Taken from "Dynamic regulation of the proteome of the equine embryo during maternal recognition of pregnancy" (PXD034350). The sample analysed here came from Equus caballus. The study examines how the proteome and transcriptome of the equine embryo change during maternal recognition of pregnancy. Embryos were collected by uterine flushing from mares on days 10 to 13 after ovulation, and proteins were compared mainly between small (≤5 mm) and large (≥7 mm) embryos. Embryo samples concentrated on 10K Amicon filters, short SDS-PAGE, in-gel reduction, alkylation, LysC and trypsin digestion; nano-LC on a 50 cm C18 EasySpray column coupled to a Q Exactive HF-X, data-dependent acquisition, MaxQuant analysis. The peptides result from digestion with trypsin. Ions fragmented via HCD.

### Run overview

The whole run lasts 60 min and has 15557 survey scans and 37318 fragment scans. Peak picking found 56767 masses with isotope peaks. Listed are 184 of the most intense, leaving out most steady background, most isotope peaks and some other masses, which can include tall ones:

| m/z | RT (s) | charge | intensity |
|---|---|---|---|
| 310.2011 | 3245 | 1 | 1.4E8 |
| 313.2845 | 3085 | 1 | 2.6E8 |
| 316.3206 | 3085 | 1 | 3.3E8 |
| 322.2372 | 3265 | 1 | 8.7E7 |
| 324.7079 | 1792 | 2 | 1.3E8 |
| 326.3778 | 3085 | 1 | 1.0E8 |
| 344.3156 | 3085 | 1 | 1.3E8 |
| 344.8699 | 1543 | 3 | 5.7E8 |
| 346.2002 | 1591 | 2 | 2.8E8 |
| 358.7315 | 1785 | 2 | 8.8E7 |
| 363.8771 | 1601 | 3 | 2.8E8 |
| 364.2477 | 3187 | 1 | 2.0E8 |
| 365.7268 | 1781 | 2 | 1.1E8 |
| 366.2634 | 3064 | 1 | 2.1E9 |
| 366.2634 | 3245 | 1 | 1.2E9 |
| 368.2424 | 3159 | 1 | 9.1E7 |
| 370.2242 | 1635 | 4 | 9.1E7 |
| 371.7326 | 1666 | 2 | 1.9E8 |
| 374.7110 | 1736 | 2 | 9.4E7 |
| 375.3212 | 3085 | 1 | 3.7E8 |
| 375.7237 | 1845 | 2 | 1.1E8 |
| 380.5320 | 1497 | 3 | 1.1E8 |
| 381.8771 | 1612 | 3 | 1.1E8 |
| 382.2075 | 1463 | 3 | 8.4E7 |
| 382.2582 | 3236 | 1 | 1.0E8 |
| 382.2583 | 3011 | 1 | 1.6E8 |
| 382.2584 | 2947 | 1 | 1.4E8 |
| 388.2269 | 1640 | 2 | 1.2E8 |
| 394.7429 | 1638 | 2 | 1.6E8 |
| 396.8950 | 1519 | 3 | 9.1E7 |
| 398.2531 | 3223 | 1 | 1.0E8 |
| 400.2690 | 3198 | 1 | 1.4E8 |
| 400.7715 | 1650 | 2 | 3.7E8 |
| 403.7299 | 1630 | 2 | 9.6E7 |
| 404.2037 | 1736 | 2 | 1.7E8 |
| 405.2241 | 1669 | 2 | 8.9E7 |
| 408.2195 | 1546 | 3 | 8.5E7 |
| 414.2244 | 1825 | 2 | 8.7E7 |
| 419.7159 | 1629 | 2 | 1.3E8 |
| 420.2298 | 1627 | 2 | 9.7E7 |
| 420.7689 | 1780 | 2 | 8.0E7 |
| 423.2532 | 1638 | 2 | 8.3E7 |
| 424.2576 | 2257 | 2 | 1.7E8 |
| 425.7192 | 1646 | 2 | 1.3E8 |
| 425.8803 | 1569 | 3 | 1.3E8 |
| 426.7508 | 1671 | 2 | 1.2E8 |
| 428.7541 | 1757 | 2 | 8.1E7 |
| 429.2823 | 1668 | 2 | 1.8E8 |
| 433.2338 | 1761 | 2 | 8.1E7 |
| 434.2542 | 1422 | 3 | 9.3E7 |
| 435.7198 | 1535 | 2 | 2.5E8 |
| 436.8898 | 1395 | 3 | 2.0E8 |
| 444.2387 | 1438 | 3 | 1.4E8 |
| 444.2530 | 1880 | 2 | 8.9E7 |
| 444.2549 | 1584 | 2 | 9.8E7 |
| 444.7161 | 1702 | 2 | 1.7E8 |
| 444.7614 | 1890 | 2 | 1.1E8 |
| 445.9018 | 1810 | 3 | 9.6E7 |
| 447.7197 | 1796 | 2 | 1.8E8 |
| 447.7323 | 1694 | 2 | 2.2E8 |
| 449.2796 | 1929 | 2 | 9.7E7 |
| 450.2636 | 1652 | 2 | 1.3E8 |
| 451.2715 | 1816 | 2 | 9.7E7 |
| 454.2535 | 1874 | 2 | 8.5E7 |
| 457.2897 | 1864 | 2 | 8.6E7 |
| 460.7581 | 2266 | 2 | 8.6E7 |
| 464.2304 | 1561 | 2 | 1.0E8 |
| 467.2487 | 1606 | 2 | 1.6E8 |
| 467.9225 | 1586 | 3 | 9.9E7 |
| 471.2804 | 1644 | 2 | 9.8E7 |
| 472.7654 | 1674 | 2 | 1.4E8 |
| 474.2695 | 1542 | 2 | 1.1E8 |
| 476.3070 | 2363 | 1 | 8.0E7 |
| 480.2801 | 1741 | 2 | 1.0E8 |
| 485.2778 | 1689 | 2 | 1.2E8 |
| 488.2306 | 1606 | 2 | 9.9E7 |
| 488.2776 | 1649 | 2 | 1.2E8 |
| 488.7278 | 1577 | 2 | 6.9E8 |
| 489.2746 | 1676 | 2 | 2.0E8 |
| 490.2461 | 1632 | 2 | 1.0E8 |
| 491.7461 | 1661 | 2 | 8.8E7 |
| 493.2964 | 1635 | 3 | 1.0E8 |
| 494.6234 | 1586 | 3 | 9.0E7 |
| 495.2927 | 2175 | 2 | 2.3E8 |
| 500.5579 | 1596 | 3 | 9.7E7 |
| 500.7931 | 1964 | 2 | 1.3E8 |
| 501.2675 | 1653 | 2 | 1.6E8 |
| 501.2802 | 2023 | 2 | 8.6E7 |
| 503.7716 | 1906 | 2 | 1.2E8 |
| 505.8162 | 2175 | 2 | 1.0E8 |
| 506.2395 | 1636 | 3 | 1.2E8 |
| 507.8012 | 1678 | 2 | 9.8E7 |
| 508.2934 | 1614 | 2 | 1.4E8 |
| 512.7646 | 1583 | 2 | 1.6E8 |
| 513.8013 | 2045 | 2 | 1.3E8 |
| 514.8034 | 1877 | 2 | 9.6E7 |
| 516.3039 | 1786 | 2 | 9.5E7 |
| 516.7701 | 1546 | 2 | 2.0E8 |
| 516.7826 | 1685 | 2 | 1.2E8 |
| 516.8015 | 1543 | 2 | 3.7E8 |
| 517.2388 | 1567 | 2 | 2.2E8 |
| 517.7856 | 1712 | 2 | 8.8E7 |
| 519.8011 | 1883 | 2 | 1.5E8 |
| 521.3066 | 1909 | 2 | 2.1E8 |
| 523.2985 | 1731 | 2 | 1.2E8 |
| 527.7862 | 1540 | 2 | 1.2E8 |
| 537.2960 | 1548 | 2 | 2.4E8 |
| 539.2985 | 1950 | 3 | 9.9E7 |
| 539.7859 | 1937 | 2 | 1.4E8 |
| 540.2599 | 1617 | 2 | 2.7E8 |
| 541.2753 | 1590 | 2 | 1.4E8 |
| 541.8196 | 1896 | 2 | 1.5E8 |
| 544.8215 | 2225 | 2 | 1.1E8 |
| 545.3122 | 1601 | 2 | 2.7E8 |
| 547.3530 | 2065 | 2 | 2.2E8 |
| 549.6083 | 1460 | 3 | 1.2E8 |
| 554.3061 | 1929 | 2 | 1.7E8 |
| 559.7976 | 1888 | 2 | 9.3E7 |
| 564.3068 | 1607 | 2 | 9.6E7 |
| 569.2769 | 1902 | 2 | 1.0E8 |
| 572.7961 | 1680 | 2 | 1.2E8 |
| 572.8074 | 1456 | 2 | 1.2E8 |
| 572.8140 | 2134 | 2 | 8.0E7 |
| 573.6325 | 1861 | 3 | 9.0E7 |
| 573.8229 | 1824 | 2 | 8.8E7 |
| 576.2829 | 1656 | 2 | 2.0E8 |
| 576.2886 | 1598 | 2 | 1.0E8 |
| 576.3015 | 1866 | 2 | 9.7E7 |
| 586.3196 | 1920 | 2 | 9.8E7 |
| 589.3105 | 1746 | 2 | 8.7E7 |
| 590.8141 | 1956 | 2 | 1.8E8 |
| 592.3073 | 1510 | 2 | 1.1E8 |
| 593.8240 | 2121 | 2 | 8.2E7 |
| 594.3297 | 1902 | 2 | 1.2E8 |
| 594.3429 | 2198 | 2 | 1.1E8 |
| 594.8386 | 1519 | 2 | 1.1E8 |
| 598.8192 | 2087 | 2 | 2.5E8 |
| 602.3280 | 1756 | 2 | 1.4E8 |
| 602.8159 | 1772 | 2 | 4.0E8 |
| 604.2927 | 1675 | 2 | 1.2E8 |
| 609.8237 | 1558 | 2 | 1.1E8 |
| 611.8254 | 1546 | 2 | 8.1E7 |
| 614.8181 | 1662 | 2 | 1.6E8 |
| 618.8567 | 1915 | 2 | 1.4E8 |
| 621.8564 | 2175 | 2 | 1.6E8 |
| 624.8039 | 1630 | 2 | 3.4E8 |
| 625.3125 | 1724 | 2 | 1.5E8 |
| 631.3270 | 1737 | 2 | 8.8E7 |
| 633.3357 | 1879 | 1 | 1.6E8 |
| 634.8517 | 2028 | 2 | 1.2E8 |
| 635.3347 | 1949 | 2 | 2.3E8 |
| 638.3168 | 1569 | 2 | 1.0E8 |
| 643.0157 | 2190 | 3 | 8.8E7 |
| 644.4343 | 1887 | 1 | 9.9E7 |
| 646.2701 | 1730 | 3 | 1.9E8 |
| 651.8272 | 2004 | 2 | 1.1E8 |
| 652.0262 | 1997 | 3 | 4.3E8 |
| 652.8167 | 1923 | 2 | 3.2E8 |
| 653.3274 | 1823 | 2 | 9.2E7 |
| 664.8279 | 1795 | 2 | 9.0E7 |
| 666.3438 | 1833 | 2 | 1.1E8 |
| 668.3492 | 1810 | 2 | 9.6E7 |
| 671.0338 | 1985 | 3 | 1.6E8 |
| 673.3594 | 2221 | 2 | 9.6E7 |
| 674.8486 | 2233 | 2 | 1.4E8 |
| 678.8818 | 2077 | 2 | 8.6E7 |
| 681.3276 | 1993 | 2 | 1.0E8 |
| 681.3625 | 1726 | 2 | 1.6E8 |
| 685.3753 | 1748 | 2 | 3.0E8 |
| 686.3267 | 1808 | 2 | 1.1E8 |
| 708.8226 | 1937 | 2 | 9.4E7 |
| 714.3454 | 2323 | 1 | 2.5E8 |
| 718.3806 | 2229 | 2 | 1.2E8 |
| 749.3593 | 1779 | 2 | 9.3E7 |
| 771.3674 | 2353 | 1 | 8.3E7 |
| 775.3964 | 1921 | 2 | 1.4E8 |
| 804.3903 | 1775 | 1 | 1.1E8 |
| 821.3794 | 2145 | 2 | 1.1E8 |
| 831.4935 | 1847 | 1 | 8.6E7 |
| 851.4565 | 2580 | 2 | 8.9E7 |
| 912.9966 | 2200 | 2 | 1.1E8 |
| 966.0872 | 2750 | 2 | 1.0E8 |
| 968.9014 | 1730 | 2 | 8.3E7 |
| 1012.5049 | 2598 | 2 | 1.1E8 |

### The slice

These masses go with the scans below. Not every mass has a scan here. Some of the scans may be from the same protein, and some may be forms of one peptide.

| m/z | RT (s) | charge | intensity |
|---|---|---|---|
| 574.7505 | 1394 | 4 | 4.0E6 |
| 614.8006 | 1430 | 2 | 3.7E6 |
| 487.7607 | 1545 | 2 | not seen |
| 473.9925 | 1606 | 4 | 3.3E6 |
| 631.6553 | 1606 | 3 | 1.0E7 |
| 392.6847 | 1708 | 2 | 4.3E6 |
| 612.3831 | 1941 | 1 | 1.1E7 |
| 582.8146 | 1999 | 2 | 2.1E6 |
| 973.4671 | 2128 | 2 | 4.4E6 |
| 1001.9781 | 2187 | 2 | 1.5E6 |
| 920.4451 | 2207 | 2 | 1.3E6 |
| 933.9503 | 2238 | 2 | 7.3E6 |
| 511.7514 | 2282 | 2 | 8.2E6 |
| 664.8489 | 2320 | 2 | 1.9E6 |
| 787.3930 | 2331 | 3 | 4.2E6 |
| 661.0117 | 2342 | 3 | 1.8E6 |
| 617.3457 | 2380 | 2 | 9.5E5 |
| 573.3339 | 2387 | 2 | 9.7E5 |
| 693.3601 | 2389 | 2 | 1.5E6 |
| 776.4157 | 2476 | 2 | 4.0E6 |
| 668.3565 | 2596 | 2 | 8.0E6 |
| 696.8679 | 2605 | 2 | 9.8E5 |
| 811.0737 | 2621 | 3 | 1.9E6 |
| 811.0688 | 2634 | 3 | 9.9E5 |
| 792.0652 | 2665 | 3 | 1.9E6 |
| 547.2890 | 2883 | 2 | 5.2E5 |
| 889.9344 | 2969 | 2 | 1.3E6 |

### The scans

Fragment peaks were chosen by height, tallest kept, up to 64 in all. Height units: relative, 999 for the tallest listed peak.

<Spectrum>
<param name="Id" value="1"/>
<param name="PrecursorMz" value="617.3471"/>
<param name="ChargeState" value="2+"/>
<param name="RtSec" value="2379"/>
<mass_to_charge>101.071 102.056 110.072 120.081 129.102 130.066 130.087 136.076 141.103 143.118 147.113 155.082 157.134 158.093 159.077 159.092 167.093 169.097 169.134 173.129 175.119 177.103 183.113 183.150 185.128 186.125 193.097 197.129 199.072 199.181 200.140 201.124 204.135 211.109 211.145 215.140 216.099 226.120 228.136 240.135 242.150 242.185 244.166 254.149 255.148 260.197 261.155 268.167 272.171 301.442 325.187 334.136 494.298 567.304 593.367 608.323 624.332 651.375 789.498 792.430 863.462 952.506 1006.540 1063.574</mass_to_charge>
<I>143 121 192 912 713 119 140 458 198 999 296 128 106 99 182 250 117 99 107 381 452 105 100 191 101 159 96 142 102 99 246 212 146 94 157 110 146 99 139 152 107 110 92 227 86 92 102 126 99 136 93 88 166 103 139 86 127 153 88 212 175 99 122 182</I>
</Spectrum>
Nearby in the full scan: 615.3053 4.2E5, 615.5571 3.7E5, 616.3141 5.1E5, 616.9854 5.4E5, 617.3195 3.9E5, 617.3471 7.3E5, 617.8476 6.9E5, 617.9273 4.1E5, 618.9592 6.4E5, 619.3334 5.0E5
Matches:
- (+57.02)-LGGNEIVSFLK: 0.65
- another sequence or form: 0.35
Source protein: Dolichol-phosphate mannosyltransferase subunit 1 (DPM1, F7AEN3), if the peptide is right
Marked peaks: y1 +K (147.113), y2 +L (260.197), y4 +SF (494.298), y5 +V (593.367), y10 (1063.574), b2 +(+57.02)-LG (228.136), y1-H2O (129.102), y1-NH3 (130.087), y2-H2O (242.185), a1 (143.118), a2 (200.140), E immonium (102.056), F immonium (120.081)

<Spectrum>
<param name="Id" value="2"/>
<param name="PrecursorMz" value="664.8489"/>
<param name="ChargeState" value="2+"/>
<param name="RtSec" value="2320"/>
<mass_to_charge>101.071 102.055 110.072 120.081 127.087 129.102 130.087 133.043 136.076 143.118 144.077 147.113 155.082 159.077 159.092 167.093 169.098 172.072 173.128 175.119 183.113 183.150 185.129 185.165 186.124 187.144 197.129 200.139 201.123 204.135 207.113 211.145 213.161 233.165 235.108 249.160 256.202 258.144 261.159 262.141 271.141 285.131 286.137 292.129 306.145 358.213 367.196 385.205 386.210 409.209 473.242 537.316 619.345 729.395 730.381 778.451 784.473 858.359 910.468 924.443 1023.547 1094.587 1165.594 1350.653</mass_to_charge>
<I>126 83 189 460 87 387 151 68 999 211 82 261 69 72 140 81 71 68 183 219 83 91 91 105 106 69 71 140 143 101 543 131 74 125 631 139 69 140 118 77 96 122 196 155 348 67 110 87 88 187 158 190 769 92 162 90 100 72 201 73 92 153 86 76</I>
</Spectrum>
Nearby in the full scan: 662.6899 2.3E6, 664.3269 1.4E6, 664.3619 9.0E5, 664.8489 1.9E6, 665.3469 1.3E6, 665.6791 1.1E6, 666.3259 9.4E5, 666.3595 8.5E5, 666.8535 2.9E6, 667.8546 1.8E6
Matches:
- YAALYQPLFDK: 0.99
Source protein: Nucleosome assembly protein 1 like 4 (NAP1L4, A0A3Q2HV51)
Marked peaks: y1 +K (147.113), y2 +D (262.141), y3 +F (409.209), y5 +PL (619.345), y7 +YQ (910.468), y8 +L (1023.547), y9 +A (1094.587), b2 +YA (235.108), b3 +A (306.145), y1-H2O (129.102), y1-NH3 (130.087), y6-H2O (729.395), y6-NH3 (730.381), a2 (207.113), int. PL-CO (183.150), int. AL (185.129), int. PL (211.145), int. LF-CO (233.165), int. LF (261.159), int. YQ (292.129), int. PLF (358.213), int. PLFD (473.242), Q immonium (101.071), F immonium (120.081), Y immonium (136.076)

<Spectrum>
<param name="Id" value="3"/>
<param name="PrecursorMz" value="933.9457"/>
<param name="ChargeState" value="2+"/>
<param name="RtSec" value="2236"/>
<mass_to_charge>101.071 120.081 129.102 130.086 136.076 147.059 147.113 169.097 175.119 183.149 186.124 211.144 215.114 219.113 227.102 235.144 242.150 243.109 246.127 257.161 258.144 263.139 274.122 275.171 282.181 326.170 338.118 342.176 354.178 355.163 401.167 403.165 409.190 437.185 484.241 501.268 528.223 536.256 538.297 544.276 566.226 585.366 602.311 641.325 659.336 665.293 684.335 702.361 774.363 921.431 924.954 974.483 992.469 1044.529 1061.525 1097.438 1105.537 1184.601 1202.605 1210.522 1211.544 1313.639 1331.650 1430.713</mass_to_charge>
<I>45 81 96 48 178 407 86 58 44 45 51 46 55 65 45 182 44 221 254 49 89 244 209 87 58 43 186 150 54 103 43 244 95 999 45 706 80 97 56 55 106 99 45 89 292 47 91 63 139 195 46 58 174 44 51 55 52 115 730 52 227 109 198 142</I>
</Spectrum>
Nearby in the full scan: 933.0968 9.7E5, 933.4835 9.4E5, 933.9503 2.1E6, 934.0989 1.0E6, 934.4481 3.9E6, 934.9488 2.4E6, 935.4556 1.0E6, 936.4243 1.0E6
Matches:
- (+43.01)-VYMVEPLAFDGTPEQK: 0.45
- another sequence or form: 0.55
Source protein: Beta-hexosaminidase (HEXA, A0A5F5PPC4), if the peptide is right
Marked peaks: y1 +K (147.113), y2 +Q (275.171), y4 +PE (501.268), y5 +T (602.311), y6 +G (659.336), y7 +D (774.363), y8 +F (921.431), y9 +A (992.469), y11 +PL (1202.605), y12 +E (1331.650), y13 +V (1430.713), b3 +(+43.01)-VYM (437.185), b4 +V (536.256), b5 +E (665.293), y1-H2O (129.102), y1-NH3 (130.086), y2-H2O (257.161), y2-NH3 (258.144), y4-NH3 (484.241), y6-H2O (641.325), y10-H2O^2 (544.276), y11-H2O (1184.601), y12-H2O (1313.639), a3 (409.190), precursor-H2O^2 (924.954), int. PL-CO (183.149), int. PL (211.144), int. AF (219.113), int. EP (227.102), int. PLA (282.181), int. VEP (326.170), int. PEQ (355.163), Q immonium (101.071), F immonium (120.081), Y immonium (136.076)

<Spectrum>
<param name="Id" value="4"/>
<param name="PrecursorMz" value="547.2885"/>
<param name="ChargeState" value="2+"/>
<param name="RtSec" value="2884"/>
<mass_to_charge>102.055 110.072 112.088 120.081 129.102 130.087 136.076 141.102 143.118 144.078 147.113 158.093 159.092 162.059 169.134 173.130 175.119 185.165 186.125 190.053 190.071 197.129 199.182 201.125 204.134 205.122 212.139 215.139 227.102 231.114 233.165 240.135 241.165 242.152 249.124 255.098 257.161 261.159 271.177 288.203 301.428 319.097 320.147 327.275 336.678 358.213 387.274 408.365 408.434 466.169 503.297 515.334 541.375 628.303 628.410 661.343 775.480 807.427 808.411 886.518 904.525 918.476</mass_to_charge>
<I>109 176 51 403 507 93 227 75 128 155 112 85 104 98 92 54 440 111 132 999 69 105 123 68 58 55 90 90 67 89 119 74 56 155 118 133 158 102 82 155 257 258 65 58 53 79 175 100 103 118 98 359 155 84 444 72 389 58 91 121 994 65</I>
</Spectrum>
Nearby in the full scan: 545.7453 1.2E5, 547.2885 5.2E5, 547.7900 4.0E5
Matches:
- (+42.01)-M(+15.99)EFLQVLR: 0.99
Source protein: NADH dehydrogenase [ubiquinone] 1 alpha subcomplex subunit 12 (NDUFA12, F6UTA5)
Marked peaks: y1 +R (175.119), y2 +L (288.203), y3 +V (387.274), y4 +Q (515.334), y5 +L (628.410), y6 +F (775.480), y7 +E (904.525), b1 +(+42.01)-M(+15.99) (190.053), b2 +E (319.097), b3 +F (466.169), y1-NH3 (158.093), y2-NH3 (271.177), y7-H2O (886.518), b2-CH4SO (255.098), a1 (162.059), int. FL-CO (233.165), int. LQ (242.152), int. FL (261.159), E immonium (102.055), R-NH3 immonium (112.088), F immonium (120.081)

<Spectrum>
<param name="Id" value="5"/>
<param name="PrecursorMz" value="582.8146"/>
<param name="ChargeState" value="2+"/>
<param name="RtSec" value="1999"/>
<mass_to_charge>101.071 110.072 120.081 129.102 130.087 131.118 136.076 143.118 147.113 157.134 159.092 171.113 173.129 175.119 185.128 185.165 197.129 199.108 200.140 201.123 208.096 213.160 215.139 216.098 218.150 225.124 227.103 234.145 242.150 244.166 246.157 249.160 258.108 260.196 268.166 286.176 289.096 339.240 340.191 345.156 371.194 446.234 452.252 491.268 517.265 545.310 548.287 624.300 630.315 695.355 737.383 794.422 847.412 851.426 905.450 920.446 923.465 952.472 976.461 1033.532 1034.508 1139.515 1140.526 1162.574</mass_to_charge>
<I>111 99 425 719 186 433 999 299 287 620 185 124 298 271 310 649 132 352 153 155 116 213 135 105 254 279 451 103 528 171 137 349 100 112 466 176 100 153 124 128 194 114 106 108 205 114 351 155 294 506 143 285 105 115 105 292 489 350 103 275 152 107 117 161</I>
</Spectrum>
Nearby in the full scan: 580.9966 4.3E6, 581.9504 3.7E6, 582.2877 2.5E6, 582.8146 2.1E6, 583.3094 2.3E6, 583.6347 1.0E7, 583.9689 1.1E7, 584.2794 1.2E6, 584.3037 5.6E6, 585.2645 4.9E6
Matches:
- LVTNLD(+57.02)FASK: 0.90
Source protein: Beta-hexosaminidase (HEXA, A0A5F5PPC4)
Marked peaks: y1 +K (147.113), y2 +S (234.145), y4 +FA (452.252), y5 +D(+57.02) (624.300), y6 +L (737.383), y7 +N (851.426), y8 +T (952.472), b2 +LV (213.160), y1-H2O (129.102), y1-NH3 (130.087), y9-H2O (1033.532), y9-NH3 (1034.508), y9-H2O^2 (517.265), a2 (185.165), F immonium (120.081)

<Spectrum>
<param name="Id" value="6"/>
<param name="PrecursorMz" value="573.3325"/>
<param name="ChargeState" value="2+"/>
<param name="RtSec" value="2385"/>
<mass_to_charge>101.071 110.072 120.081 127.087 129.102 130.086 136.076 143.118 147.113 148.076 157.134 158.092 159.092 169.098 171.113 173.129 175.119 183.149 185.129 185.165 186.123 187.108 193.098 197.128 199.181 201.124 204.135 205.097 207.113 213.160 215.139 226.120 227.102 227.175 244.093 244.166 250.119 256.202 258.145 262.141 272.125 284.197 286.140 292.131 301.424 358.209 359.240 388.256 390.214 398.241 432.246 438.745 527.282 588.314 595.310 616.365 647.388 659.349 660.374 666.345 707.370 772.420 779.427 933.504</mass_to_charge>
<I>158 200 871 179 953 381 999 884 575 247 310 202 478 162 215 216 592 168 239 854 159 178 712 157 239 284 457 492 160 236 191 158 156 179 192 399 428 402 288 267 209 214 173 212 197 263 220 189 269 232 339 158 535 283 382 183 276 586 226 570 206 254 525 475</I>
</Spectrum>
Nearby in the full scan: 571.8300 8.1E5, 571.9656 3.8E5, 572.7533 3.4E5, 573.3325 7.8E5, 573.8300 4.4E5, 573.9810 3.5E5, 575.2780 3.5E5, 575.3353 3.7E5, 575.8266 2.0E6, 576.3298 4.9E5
Matches:
- LVGPYDLLAGK: 0.99
Source protein: Histone PARylation factor 1 (HPF1, A0A9L0RUK7)
Marked peaks: y1 +K (147.113), y2 +G (204.135), y4 +LA (388.256), y6 +DL (616.365), y7 +Y (779.427), y7^2 (390.214), y8^2 +P (438.745), y9 +G (933.504), b2 +LV (213.160), y1-H2O (129.102), y1-NH3 (130.086), y2-H2O (186.123), y2-NH3 (187.108), y3-NH3 (258.145), a2 (185.165), Y immonium (136.076)

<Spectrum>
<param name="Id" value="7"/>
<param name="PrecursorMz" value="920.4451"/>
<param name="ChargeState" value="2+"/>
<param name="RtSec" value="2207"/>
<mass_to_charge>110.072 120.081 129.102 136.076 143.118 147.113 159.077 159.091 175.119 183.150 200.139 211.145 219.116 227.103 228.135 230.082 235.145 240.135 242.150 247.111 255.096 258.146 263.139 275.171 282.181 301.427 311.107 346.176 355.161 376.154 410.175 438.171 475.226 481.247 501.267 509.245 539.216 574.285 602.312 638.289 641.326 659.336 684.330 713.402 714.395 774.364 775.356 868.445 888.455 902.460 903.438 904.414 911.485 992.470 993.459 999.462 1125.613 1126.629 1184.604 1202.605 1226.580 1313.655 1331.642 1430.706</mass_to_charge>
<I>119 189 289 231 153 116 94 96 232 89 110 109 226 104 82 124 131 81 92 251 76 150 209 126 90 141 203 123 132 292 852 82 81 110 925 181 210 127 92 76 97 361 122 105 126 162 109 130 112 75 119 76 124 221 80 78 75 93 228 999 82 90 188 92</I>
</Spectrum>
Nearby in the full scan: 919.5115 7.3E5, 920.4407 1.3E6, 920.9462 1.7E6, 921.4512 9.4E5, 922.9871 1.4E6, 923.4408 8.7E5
Matches:
- VYM(+15.99)VEPLAFDGTPEQK: 0.99
Source protein: Beta-hexosaminidase (HEXA, A0A5F5PPC4)
Marked peaks: y1 +K (147.113), y2 +Q (275.171), y4 +PE (501.267), y5 +T (602.312), y6 +G (659.336), y7 +D (774.364), y9 +AF (992.470), y11 +PL (1202.605), y12 +E (1331.642), y13 +V (1430.706), b2 +VY (263.139), b3 +M(+15.99) (410.175), b4 +V (509.245), b5 +E (638.289), y1-H2O (129.102), y2-NH3 (258.146), y6-H2O (641.326), y8-NH3 (904.414), y11-H2O (1184.604), b3-CH4SO (346.176), b5-CH4SO (574.285), a2 (235.145), a4 (481.247), int. GT (159.077), int. PL-CO (183.150), int. PL (211.145), int. M(+15.99)V-CO (219.116), int. EP (227.103), int. M(+15.99)V (247.111), int. PLA (282.181), int. YM(+15.99) (311.107), int. PEQ (355.161), int. M(+15.99)VE (376.154), int. YM(+15.99)VE (539.216), F immonium (120.081), Y immonium (136.076)

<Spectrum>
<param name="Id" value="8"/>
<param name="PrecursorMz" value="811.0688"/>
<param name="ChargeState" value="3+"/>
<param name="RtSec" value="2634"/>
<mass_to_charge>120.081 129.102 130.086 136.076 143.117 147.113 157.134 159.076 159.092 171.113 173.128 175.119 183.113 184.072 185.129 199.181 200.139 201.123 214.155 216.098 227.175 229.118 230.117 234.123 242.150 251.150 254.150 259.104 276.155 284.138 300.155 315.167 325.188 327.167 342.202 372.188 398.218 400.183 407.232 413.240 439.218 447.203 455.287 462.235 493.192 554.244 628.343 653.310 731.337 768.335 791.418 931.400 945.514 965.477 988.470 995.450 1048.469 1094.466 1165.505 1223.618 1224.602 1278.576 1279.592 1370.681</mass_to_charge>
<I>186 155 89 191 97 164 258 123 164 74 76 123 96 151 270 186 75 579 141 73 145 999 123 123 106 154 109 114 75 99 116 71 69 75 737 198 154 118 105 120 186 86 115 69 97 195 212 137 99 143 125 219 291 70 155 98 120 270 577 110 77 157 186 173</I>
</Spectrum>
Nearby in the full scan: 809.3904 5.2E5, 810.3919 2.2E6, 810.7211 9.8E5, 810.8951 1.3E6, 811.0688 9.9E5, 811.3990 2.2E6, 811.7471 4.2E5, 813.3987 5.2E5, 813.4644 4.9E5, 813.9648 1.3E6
Matches:
- ALLSAPWYLNH(+57.02)ITYGPDWEK: 0.35
- another sequence or form: 0.65
Source protein: Beta-hexosaminidase (HEXA, A0A5F5PPC4), if the peptide is right
Marked peaks: y1 +K (147.113), y2 +E (276.155), y3 +W (462.235), y6 +GPD (731.337), y8 +TY (995.450), y15^2 (988.470), b2 +AL (185.129), y1-H2O (129.102), y1-NH3 (130.086), a2 (157.134), Y immonium (136.076), W immonium (159.092)

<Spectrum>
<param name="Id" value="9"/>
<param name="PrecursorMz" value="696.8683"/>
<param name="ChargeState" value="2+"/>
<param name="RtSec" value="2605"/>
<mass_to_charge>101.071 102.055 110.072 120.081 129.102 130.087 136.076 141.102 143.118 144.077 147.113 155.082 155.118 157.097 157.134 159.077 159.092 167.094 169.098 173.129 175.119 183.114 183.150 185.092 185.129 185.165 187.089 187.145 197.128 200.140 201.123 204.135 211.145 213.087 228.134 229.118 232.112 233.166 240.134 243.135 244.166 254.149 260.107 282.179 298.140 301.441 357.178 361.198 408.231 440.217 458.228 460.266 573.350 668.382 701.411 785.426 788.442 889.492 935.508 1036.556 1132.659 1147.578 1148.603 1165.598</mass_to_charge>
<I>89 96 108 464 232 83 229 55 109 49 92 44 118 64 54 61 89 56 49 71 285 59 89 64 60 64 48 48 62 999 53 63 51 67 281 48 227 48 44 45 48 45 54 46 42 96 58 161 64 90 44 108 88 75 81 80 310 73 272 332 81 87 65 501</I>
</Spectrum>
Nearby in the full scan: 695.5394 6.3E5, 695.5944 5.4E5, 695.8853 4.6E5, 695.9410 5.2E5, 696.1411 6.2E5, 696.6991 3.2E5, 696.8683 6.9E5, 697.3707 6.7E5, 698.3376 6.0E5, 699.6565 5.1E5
Matches:
- (+57.02)-GLETFSQLVWR: 0.65
- another sequence or form: 0.35
Source protein: Beta-hexosaminidase (HEXA, A0A5F5PPC4), if the peptide is right
Marked peaks: y1 +R (175.119), y2 +W (361.198), y3 +V (460.266), y4 +L (573.350), y5 +Q (701.411), y6 +S (788.442), y7 +F (935.508), y8 +T (1036.556), y9 +E (1165.598), b2 +(+57.02)-GL (228.134), b3 +E (357.178), b4 +T (458.228), y9-H2O (1147.578), b4-H2O (440.217), a2 (200.140), int. LE (243.135), Q immonium (101.071), E immonium (102.055), F immonium (120.081), W immonium (159.092)

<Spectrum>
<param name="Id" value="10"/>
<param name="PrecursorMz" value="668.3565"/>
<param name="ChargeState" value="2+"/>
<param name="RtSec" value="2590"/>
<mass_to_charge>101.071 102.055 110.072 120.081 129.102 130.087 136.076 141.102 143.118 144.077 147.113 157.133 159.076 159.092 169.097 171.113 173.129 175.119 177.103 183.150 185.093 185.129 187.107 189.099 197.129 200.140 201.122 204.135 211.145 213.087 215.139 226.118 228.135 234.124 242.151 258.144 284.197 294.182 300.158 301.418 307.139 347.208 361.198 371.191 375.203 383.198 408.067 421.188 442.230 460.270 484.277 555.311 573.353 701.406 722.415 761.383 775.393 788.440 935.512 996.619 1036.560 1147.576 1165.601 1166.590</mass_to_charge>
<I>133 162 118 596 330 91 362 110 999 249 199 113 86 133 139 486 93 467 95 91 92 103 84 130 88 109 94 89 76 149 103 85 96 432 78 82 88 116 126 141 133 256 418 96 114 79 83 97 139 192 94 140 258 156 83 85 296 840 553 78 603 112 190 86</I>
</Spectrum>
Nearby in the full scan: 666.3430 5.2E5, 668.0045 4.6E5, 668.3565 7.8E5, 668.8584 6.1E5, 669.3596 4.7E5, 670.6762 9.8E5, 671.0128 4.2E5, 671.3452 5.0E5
Matches:
- GLETFSQLVWR: 0.99
Source protein: Beta-hexosaminidase (HEXA, A0A5F5PPC4)
Marked peaks: y1 +R (175.119), y2 +W (361.198), y3 +V (460.270), y4 +L (573.353), y5 +Q (701.406), y6 +S (788.440), y7 +F (935.512), y8 +T (1036.560), y9 +E (1165.601), b2 +GL (171.113), b3 +E (300.158), y9-H2O (1147.576), b4-H2O (383.198), a2 (143.118), int. QL (242.151), Q immonium (101.071), E immonium (102.055), F immonium (120.081), W immonium (159.092)

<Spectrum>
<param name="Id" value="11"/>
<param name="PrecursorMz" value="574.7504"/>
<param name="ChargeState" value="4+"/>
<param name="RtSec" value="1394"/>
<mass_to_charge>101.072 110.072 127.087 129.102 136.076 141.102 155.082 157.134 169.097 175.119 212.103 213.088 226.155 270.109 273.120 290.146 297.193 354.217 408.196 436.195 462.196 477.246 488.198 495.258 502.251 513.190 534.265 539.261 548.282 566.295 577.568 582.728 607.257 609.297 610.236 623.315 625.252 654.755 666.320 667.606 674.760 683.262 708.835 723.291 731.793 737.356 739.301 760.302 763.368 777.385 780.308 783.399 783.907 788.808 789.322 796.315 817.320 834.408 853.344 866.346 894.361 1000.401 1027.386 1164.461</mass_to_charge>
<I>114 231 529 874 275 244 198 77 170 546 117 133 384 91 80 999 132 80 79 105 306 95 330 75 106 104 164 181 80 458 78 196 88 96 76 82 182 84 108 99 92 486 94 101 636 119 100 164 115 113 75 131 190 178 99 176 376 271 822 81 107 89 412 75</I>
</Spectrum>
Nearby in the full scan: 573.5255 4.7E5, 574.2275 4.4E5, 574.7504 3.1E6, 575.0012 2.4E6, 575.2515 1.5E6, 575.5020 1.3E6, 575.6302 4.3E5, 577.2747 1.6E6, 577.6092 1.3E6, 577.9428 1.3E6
Matches: not identified

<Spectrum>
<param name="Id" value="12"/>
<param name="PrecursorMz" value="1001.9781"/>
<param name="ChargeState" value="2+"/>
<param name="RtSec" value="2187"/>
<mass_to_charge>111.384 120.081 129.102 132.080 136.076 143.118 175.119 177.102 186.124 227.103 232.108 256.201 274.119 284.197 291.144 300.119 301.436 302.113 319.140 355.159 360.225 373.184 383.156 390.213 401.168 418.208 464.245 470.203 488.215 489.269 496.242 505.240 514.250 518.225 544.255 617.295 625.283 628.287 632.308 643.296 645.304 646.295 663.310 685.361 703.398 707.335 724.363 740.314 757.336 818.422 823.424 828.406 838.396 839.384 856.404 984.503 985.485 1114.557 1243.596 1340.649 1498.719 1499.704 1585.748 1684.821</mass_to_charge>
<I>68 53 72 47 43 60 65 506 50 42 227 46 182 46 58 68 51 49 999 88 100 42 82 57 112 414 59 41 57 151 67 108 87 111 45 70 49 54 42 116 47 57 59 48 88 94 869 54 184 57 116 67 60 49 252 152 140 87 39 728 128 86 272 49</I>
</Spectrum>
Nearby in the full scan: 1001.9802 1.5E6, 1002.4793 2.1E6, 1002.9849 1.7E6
Matches:
- (+57.02)-FNVSGTPEQYVPYSTTR: 0.70
- another sequence or form: 0.30
Source protein: NADH dehydrogenase [ubiquinone] 1 alpha subcomplex subunit 12 (NDUFA12, F6UTA5), if the peptide is right
Marked peaks: y1 +R (175.119), y4 +STT (464.245), y6 +PY (724.363), y7 +V (823.424), y9 +QY (1114.557), y10 +E (1243.596), y11 +P (1340.649), y13 +GT (1498.719), y14 +S (1585.748), y15 +V (1684.821), b2 +(+57.02)-FN (319.140), b3 +V (418.208), b4 +S (505.240), b6 +GT (663.310), y6-NH3 (707.335), b2-NH3 (302.113), b4-NH3 (488.215), b5-H2O (544.255), b6-H2O (645.304), a1 (177.102), a2 (291.144), a3 (390.213), int. PE (227.103), int. PEQ (355.159), int. PEQY (518.225), int. PEQYV (617.295), F immonium (120.081), Y immonium (136.076)

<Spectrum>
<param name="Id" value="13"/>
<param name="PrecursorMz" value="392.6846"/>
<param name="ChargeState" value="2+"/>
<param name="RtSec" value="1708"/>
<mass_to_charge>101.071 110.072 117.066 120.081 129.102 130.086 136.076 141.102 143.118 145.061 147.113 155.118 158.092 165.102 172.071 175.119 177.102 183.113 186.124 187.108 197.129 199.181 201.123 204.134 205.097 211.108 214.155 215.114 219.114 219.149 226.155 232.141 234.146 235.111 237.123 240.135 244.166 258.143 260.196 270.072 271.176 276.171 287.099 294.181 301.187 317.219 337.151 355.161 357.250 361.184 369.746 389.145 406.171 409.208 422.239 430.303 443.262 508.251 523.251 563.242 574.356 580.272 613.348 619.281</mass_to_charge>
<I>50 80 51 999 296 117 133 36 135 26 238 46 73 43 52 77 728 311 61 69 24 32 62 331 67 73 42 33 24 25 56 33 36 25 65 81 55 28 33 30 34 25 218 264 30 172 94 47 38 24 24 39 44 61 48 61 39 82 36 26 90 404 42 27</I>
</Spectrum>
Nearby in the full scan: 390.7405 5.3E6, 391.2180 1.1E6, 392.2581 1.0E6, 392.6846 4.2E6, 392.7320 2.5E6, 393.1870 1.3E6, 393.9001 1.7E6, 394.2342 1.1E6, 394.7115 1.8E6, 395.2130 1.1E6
Matches:
- GFGNDFK: 0.98
Source protein: Beta-hexosaminidase (HEXA, A0A5F5PPC4)
Marked peaks: y1 +K (147.113), y2 +F (294.181), y3 +D (409.208), y4 +N (523.251), y5 +G (580.272), b2 +GF (205.097), y1-H2O (129.102), y1-NH3 (130.086), y2-H2O (276.171), y5-NH3 (563.242), a2 (177.102), int. GN (172.071), int. GND (287.099), F immonium (120.081)

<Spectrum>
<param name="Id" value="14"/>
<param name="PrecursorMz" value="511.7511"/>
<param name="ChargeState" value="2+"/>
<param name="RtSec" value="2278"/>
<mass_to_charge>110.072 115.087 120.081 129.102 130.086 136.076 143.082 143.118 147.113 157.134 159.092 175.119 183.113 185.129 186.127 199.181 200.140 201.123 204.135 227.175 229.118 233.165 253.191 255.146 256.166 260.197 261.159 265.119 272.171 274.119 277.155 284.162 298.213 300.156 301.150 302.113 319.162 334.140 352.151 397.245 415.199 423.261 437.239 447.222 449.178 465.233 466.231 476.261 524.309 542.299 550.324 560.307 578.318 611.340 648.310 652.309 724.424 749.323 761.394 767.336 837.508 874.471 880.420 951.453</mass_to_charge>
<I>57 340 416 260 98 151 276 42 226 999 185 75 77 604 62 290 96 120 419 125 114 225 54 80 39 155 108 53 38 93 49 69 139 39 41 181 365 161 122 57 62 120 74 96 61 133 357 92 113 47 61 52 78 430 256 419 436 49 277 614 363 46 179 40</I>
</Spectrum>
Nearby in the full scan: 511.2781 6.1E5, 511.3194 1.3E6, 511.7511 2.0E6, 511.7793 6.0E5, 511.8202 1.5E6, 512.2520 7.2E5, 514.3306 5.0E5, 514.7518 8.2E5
Matches:
- AAIDWFDGK: 0.99
Source protein: RNA-binding protein FUS (A0A9L0SJ29)
Marked peaks: y1 +K (147.113), y2 +G (204.135), y3 +D (319.162), y4 +F (466.231), y5 +W (652.309), y6 +D (767.336), y7 +I (880.420), y8 +A (951.453), b2 +AA (143.082), b3 +I (256.166), y1-H2O (129.102), y1-NH3 (130.086), y3-H2O (301.150), y6-H2O (749.323), a2 (115.087), int. AID (300.156), int. IDW (415.199), F immonium (120.081), W immonium (159.092)

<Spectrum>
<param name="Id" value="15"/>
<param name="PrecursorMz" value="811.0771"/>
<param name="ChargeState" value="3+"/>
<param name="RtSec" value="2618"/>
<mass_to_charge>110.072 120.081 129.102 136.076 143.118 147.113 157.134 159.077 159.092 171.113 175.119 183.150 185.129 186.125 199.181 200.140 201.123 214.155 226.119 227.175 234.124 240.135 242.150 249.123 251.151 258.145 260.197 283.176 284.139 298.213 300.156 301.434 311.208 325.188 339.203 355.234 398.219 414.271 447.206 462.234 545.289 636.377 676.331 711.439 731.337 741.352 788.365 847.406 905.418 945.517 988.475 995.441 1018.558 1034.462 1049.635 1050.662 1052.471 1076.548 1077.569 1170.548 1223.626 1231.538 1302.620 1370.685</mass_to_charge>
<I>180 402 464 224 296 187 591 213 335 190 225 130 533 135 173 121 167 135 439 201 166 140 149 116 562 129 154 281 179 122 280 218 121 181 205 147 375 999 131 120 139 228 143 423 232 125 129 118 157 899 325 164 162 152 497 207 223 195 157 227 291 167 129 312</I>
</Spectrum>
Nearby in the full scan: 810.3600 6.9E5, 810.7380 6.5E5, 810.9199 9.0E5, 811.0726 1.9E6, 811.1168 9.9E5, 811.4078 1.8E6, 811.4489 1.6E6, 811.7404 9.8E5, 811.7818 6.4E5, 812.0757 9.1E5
Matches:
- ALLSAPWYLNHITYGPD(+57.02)WEK: 0.35
- another sequence or form: 0.65
Source protein: Beta-hexosaminidase (HEXA, A0A5F5PPC4), if the peptide is right
Marked peaks: y1 +K (147.113), y3 +WE (462.234), y5 +PD(+57.02) (731.337), y6 +G (788.365), y8 +TY (1052.471), y10 +HI (1302.620), y15^2 (988.475), b2 +AL (185.129), b3 +L (298.213), y1-H2O (129.102), y2-H2O (258.145), y8-H2O (1034.462), a2 (157.134), int. PWY (447.206), H immonium (110.072), Y immonium (136.076), W immonium (159.092)

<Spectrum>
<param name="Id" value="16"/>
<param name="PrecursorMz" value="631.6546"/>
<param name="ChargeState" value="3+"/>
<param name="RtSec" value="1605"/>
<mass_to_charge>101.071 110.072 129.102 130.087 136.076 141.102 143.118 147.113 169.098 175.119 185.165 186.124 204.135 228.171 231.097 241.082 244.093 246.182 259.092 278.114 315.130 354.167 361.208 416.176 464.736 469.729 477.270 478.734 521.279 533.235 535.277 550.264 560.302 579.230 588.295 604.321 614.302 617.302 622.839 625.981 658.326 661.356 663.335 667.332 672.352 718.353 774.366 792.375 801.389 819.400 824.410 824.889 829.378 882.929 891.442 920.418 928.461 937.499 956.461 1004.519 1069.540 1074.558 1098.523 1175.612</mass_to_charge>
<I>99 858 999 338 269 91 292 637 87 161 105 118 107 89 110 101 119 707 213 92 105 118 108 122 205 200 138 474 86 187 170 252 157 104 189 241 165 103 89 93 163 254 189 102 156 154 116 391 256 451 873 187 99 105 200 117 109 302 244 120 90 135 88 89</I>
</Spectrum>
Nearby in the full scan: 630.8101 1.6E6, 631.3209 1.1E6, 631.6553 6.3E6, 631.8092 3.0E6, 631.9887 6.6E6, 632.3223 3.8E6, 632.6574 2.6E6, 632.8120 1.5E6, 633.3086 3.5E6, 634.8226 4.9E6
Matches:
- KGSYNPATHIYTAQDVK: 0.99
Source protein: Beta-hexosaminidase (HEXA, A0A5F5PPC4)
Marked peaks: y1 +K (147.113), y2 +V (246.182), y3 +D (361.208), y5 +AQ (560.302), y6 +T (661.356), y7 +Y (824.410), y8 +I (937.499), y9 +H (1074.558), y10 +T (1175.612), y12^2 +PA (672.352), y16^2 (882.929), b2 +KG (186.124), b5 +SYN (550.264), b7 +PA (718.353), b8 +T (819.400), b9 +H (956.461), b9^2 (478.734), b10 +I (1069.540), b10^2 (535.277), b12^2 +YT (667.332), y1-H2O (129.102), y1-NH3 (130.087), y2-H2O (228.171), b2-NH3 (169.098), b5-NH3 (533.235), b8-H2O (801.389), b9-H2O^2 (469.729), b12-H2O^2 (658.326), a9 (928.461), precursor-NH3^3 (625.981), int. QD (244.093), int. YN (278.114), int. AQD (315.130), int. TAQD (416.176), Q immonium (101.071), H immonium (110.072), Y immonium (136.076)

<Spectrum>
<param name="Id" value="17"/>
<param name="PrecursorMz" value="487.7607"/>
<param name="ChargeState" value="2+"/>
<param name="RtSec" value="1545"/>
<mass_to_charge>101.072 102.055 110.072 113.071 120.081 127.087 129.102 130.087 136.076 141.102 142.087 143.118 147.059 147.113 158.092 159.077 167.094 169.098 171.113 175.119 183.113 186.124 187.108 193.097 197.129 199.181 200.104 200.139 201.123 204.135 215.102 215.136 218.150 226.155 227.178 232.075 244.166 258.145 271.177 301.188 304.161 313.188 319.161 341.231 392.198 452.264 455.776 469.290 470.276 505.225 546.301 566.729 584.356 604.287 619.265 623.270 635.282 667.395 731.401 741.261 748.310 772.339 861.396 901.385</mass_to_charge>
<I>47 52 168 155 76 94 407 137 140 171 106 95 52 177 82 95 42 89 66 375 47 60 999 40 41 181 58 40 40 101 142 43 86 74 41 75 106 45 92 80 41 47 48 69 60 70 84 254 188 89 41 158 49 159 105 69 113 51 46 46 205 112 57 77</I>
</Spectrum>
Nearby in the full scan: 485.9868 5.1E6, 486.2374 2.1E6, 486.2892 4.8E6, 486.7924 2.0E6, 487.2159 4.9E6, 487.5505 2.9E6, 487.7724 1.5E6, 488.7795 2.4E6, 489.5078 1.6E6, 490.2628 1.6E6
Matches:
- VGTLVGED(+57.02)K: 0.35
- another sequence or form: 0.65
Source protein: NADH dehydrogenase [ubiquinone] 1 alpha subcomplex subunit 12 (NDUFA12, F6UTA5), if the peptide is right
Marked peaks: y1 +K (147.113), y2 +D(+57.02) (319.161), y4 +GE (505.225), b3 +VGT (258.145), y1-NH3 (130.087), a2 (129.102), E immonium (102.055)

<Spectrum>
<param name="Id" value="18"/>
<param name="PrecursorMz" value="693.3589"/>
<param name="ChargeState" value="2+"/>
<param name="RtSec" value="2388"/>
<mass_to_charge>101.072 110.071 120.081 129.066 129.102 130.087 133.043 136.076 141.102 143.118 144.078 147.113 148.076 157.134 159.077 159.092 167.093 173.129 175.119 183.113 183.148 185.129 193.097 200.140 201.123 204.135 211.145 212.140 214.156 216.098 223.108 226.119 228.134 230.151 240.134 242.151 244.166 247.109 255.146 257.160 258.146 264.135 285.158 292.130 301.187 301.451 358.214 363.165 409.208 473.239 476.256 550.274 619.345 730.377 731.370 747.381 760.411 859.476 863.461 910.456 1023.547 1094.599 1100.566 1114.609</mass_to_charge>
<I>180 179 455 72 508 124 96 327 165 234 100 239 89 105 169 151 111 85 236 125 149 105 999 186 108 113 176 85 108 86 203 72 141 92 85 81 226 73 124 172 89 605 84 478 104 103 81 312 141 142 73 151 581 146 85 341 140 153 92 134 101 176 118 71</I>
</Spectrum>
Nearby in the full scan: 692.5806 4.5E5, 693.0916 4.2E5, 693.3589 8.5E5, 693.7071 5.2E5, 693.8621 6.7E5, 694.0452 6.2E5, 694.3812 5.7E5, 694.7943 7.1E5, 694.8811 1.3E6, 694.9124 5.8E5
Against scan 2, this peptide measures about 57.02 Da heavier. The peaks in common include scan 2's y1, y3, y5, y7, y8 and y9. Shifted by that mass: scan 2's b2 to 292.130, b3 to 363.165.
Matches:
- (+57.02)-YAALYQPLFDK: 0.70
- another sequence or form: 0.30
Source protein: Nucleosome assembly protein 1 like 4 (NAP1L4, A0A3Q2HV51), if the peptide is right
Marked peaks: y1 +K (147.113), y3 +FD (409.208), y5 +PL (619.345), y7 +YQ (910.456), y8 +L (1023.547), y9 +A (1094.599), b2 +(+57.02)-YA (292.130), b3 +A (363.165), b4 +L (476.256), y1-H2O (129.102), y1-NH3 (130.087), y6-NH3 (730.377), a1 (193.097), a2 (264.135), int. AL-CO (157.134), int. PL-CO (183.148), int. AL (185.129), int. PL (211.145), int. QP (226.119), int. PLF (358.214), int. PLFD (473.239), Q immonium (101.072), F immonium (120.081), Y immonium (136.076)

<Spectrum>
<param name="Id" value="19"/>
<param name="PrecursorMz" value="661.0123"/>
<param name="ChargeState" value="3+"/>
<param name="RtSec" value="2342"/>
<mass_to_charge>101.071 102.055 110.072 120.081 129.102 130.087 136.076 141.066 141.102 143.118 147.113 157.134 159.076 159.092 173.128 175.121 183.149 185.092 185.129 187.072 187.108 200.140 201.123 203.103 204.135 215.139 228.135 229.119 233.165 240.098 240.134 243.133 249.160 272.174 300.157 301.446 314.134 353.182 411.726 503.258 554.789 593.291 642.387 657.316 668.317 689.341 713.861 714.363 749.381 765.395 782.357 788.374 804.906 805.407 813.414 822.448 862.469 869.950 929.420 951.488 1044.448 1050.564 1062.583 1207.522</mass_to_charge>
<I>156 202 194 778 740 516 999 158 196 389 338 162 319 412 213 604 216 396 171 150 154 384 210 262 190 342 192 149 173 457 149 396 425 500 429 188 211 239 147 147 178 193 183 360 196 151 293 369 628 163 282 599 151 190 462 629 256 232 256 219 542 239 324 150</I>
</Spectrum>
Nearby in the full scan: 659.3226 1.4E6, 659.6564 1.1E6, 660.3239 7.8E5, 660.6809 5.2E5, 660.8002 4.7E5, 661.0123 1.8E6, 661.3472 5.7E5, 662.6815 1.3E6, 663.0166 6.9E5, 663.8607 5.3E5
Matches:
- TTEWIDALVEPHQEALK with an M+1 precursor: 0.90
Source protein: 3 beta-hydroxysteroid dehydrogenase/Delta 5-->4-isomerase (HSD3B, O46516)
Marked peaks: y1 +K (147.113), y7 (822.448), y7^2 (411.726), y8 +E (951.488), y9 +V (1050.564), b2 +TT (203.103), y1-H2O (129.102), y1-NH3 (130.087), b2-H2O (185.092), b3-H2O (314.134), Q immonium (101.071), E immonium (102.055), H immonium (110.072), W immonium (159.092)

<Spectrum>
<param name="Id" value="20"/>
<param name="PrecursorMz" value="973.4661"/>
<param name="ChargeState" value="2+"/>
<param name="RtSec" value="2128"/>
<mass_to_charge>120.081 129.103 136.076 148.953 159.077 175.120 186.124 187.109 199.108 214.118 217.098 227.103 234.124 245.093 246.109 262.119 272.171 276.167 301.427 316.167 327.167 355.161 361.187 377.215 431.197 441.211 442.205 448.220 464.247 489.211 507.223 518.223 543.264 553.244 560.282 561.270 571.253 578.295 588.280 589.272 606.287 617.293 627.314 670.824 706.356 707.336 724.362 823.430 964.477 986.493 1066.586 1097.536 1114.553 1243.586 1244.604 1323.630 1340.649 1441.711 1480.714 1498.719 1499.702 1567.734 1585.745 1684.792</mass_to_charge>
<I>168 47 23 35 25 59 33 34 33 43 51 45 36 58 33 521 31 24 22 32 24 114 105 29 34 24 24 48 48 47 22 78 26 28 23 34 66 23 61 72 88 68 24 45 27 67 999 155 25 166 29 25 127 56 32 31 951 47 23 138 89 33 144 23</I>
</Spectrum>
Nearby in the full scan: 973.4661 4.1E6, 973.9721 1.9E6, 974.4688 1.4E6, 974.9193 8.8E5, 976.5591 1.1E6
Matches:
- FNVSGTPEQYVPYSTTR: 0.99
Source protein: NADH dehydrogenase [ubiquinone] 1 alpha subcomplex subunit 12 (NDUFA12, F6UTA5)
Marked peaks: y1 +R (175.120), y2 +T (276.167), y3 +T (377.215), y4 +S (464.247), y5 +Y (627.314), y6 +P (724.362), y7 +V (823.430), y8 +Y (986.493), y9 +Q (1114.553), y10 +E (1243.586), y11 +P (1340.649), y11^2 (670.824), y12 +T (1441.711), y13 +G (1498.719), y14 +S (1585.745), b2 +FN (262.119), b3 +V (361.187), b4 +S (448.220), b6 +GT (606.287), y6-H2O (706.356), y6-NH3 (707.336), y9-NH3 (1097.536), y11-NH3 (1323.630), y13-H2O (1480.714), y14-H2O (1567.734), b2-NH3 (245.093), b4-NH3 (431.197), b6-H2O (588.280), a2 (234.124), a6 (578.295), int. GT (159.077), int. NV-CO (186.124), int. VS (187.109), int. TP (199.108), int. NV (214.118), int. PE (227.103), int. SGT (246.109), int. PEQ (355.161), int. PEQY (518.223), int. PEQYV (617.293), F immonium (120.081), Y immonium (136.076)

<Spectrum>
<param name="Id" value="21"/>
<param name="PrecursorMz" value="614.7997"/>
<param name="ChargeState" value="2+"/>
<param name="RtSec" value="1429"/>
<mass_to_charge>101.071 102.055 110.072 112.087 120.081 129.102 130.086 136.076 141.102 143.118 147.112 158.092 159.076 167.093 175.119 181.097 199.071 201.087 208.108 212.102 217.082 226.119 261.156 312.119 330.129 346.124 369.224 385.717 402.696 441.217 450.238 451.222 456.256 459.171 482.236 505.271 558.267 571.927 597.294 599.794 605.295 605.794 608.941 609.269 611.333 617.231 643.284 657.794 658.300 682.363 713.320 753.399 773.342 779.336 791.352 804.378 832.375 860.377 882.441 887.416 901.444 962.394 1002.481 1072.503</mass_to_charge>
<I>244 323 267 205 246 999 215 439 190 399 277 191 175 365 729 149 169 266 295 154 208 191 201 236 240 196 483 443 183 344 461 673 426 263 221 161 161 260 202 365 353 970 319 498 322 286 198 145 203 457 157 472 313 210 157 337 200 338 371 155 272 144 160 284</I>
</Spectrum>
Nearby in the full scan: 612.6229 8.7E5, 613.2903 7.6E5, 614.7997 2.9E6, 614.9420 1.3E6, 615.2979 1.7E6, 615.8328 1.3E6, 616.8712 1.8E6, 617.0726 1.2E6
Matches:
- (+42.01)-ASEEASRSPPR: 0.99
Source protein: Dolichol-phosphate mannosyltransferase subunit 1 (DPM1, F7AEN3)
Marked peaks: y1 +R (175.119), y3 +PP (369.224), y4 +S (456.256), y7^2 +ASR (385.717), y8^2 +E (450.238), b2 +(+42.01)-AS (201.087), b3 +E (330.129), b4 +E (459.171), b7 +ASR (773.342), b8 +S (860.377), y1-NH3 (158.092), y6-NH3 (682.363), y7-NH3 (753.399), y8-NH3 (882.441), b3-H2O (312.119), a8 (832.375), precursor-H2O^2 (605.794), int. SEE (346.124), E immonium (102.055), R-NH3 immonium (112.087)

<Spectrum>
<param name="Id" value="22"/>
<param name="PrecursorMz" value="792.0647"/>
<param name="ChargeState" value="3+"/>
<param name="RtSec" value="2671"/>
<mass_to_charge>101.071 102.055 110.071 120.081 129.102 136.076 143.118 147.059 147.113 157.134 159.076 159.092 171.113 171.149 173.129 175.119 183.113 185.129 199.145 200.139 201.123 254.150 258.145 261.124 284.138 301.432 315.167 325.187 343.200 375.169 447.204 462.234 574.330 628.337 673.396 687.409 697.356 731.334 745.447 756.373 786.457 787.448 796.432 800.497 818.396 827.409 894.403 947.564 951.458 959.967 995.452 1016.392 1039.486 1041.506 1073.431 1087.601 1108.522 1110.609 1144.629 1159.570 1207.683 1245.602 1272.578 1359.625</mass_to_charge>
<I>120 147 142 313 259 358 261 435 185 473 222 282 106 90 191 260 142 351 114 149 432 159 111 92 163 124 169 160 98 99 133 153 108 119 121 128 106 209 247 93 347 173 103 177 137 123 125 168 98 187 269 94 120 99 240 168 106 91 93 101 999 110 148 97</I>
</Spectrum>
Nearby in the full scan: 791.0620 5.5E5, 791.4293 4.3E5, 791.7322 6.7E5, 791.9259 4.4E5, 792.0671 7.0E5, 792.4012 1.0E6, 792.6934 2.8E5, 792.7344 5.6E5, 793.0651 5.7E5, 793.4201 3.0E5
Matches:
- ALLSAPWYLNHITYGPDWEK: 0.99
Source protein: Beta-hexosaminidase (HEXA, A0A5F5PPC4)
Marked peaks: y1 +K (147.113), y3 +WE (462.234), y6 +GPD (731.334), y7 +Y (894.403), y8 +T (995.452), y9 +I (1108.522), y10 +H (1245.602), y11 +N (1359.625), y13^2 +YL (818.396), y15^2 +PW (959.967), b2 +AL (185.129), y1-H2O (129.102), y2-H2O (258.145), y15-NH3^2 (951.458), b18-NH3^2 (1041.506), a2 (157.134), int. PWY (447.204), E immonium (102.055), H immonium (110.071), Y immonium (136.076), W immonium (159.092)

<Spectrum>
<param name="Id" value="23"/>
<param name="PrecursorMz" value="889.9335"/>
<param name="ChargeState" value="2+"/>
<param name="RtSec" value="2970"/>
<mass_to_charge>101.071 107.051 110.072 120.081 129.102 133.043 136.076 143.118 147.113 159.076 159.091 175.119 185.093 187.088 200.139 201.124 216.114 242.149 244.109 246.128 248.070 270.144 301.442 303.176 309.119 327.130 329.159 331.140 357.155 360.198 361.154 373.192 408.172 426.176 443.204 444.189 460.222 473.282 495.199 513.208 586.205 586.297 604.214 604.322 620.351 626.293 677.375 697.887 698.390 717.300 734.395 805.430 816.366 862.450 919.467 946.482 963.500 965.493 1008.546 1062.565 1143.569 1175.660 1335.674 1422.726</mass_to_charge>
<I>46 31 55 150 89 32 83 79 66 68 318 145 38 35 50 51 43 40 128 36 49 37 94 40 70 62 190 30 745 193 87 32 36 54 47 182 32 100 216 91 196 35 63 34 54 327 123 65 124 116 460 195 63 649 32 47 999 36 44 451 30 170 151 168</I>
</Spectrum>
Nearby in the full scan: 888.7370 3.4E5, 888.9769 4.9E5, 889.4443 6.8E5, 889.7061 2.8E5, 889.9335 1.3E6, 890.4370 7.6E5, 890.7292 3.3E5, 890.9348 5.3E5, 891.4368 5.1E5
Matches:
- (+42.01)-AGWSC(+57.02)LVTGAGGFLGQR: 0.99
Source protein: 3 beta-hydroxysteroid dehydrogenase/Delta 5-->4-isomerase (HSD3B, O46516)
Marked peaks: y1 +R (175.119), y2 +Q (303.176), y3 +G (360.198), y4 +L (473.282), y5 +F (620.351), y6 +G (677.375), y7 +G (734.395), y8 +A (805.430), y9 +G (862.450), y10 +T (963.500), y11 +V (1062.565), y12 +L (1175.660), y13 +C(+57.02) (1335.674), y14 +S (1422.726), b3 +(+42.01)-AGW (357.155), b4 +S (444.189), b5 +C(+57.02) (604.214), b6 +L (717.300), b7 +V (816.366), y10-NH3 (946.482), b4-H2O (426.176), b5-H2O (586.205), a3 (329.159), int. TG (159.076), int. VT (201.124), int. GW-CO (216.114), int. GW (244.109), int. SC(+57.02) (248.070), int. GWS (331.140), int. SC(+57.02)L (361.154), int. C(+57.02)LV (373.192), int. SC(+57.02)LV (460.222), Q immonium (101.071), F immonium (120.081), C(cam) immonium (133.043), W immonium (159.091)

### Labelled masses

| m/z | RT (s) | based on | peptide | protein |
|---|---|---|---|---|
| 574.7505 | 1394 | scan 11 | unlabelled | - |
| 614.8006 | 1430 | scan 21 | (+42.01)-ASEEASRSPPR | DPM1 |
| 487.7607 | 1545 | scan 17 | VGTLVGED(+57.02)K (only a guess) | NDUFA12, if the peptide is right |
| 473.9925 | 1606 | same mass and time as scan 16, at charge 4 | KGSYNPATHIYTAQDVK | HEXA |
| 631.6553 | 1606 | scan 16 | KGSYNPATHIYTAQDVK | HEXA |
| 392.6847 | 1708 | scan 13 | GFGNDFK | HEXA |
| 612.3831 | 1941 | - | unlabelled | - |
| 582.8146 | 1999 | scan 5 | LVTNLD(+57.02)FASK | HEXA |
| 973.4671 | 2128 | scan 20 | FNVSGTPEQYVPYSTTR | NDUFA12 |
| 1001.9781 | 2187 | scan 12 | (+57.02)-FNVSGTPEQYVPYSTTR (uncertain) | NDUFA12, if the peptide is right |
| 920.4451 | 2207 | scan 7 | VYM(+15.99)VEPLAFDGTPEQK | HEXA |
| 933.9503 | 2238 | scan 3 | (+43.01)-VYMVEPLAFDGTPEQK (only a guess) | HEXA, if the peptide is right |
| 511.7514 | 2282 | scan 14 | AAIDWFDGK | RNA-binding protein FUS (A0A9L0SJ29) |
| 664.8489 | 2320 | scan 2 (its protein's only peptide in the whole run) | YAALYQPLFDK | NAP1L4 (rests on one peptide) |
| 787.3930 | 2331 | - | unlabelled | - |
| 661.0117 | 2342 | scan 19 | TTEWIDALVEPHQEALK with an M+1 precursor | HSD3B |
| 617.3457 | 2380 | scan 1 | (+57.02)-LGGNEIVSFLK (uncertain) | DPM1, if the peptide is right |
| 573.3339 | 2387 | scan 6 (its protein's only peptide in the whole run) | LVGPYDLLAGK | HPF1 (rests on one peptide) |
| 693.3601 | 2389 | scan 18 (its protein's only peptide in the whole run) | (+57.02)-YAALYQPLFDK (uncertain) | NAP1L4, if the peptide is right (rests on one peptide) |
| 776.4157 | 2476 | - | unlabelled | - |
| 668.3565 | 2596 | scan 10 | GLETFSQLVWR | HEXA |
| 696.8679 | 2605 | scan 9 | (+57.02)-GLETFSQLVWR (uncertain) | HEXA, if the peptide is right |
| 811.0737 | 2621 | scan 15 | ALLSAPWYLNHITYGPD(+57.02)WEK (only a guess) | HEXA, if the peptide is right |
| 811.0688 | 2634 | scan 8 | ALLSAPWYLNH(+57.02)ITYGPDWEK (only a guess) | HEXA, if the peptide is right |
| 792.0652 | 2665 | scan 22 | ALLSAPWYLNHITYGPDWEK | HEXA |
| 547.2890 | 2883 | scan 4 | (+42.01)-M(+15.99)EFLQVLR | NDUFA12 |
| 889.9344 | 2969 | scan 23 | (+42.01)-AGWSC(+57.02)LVTGAGGFLGQR | HSD3B |

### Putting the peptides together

- Scans 4 and 20: 2 peptides of NADH dehydrogenase [ubiquinone] 1 alpha subcomplex subunit 12 (NDUFA12, F6UTA5). These scans cover residues 1-8 and 115-131 of its 145 residues. Scans 12 and 17 may belong here too.
- Scans 5, 7, 10, 13, 16 and 22: 6 peptides of Beta-hexosaminidase (HEXA, A0A5F5PPC4). These scans cover residues 138-148, 224-240, 343-349, 414-449 and 489-498 of its 529 residues. Scans 3, 8, 9 and 15 may belong here too.
- Scans 19 and 23: 2 peptides of 3 beta-hydroxysteroid dehydrogenase/Delta 5-->4-isomerase (HSD3B, O46516). These scans cover residues 2-18 and 353-369 of its 373 residues.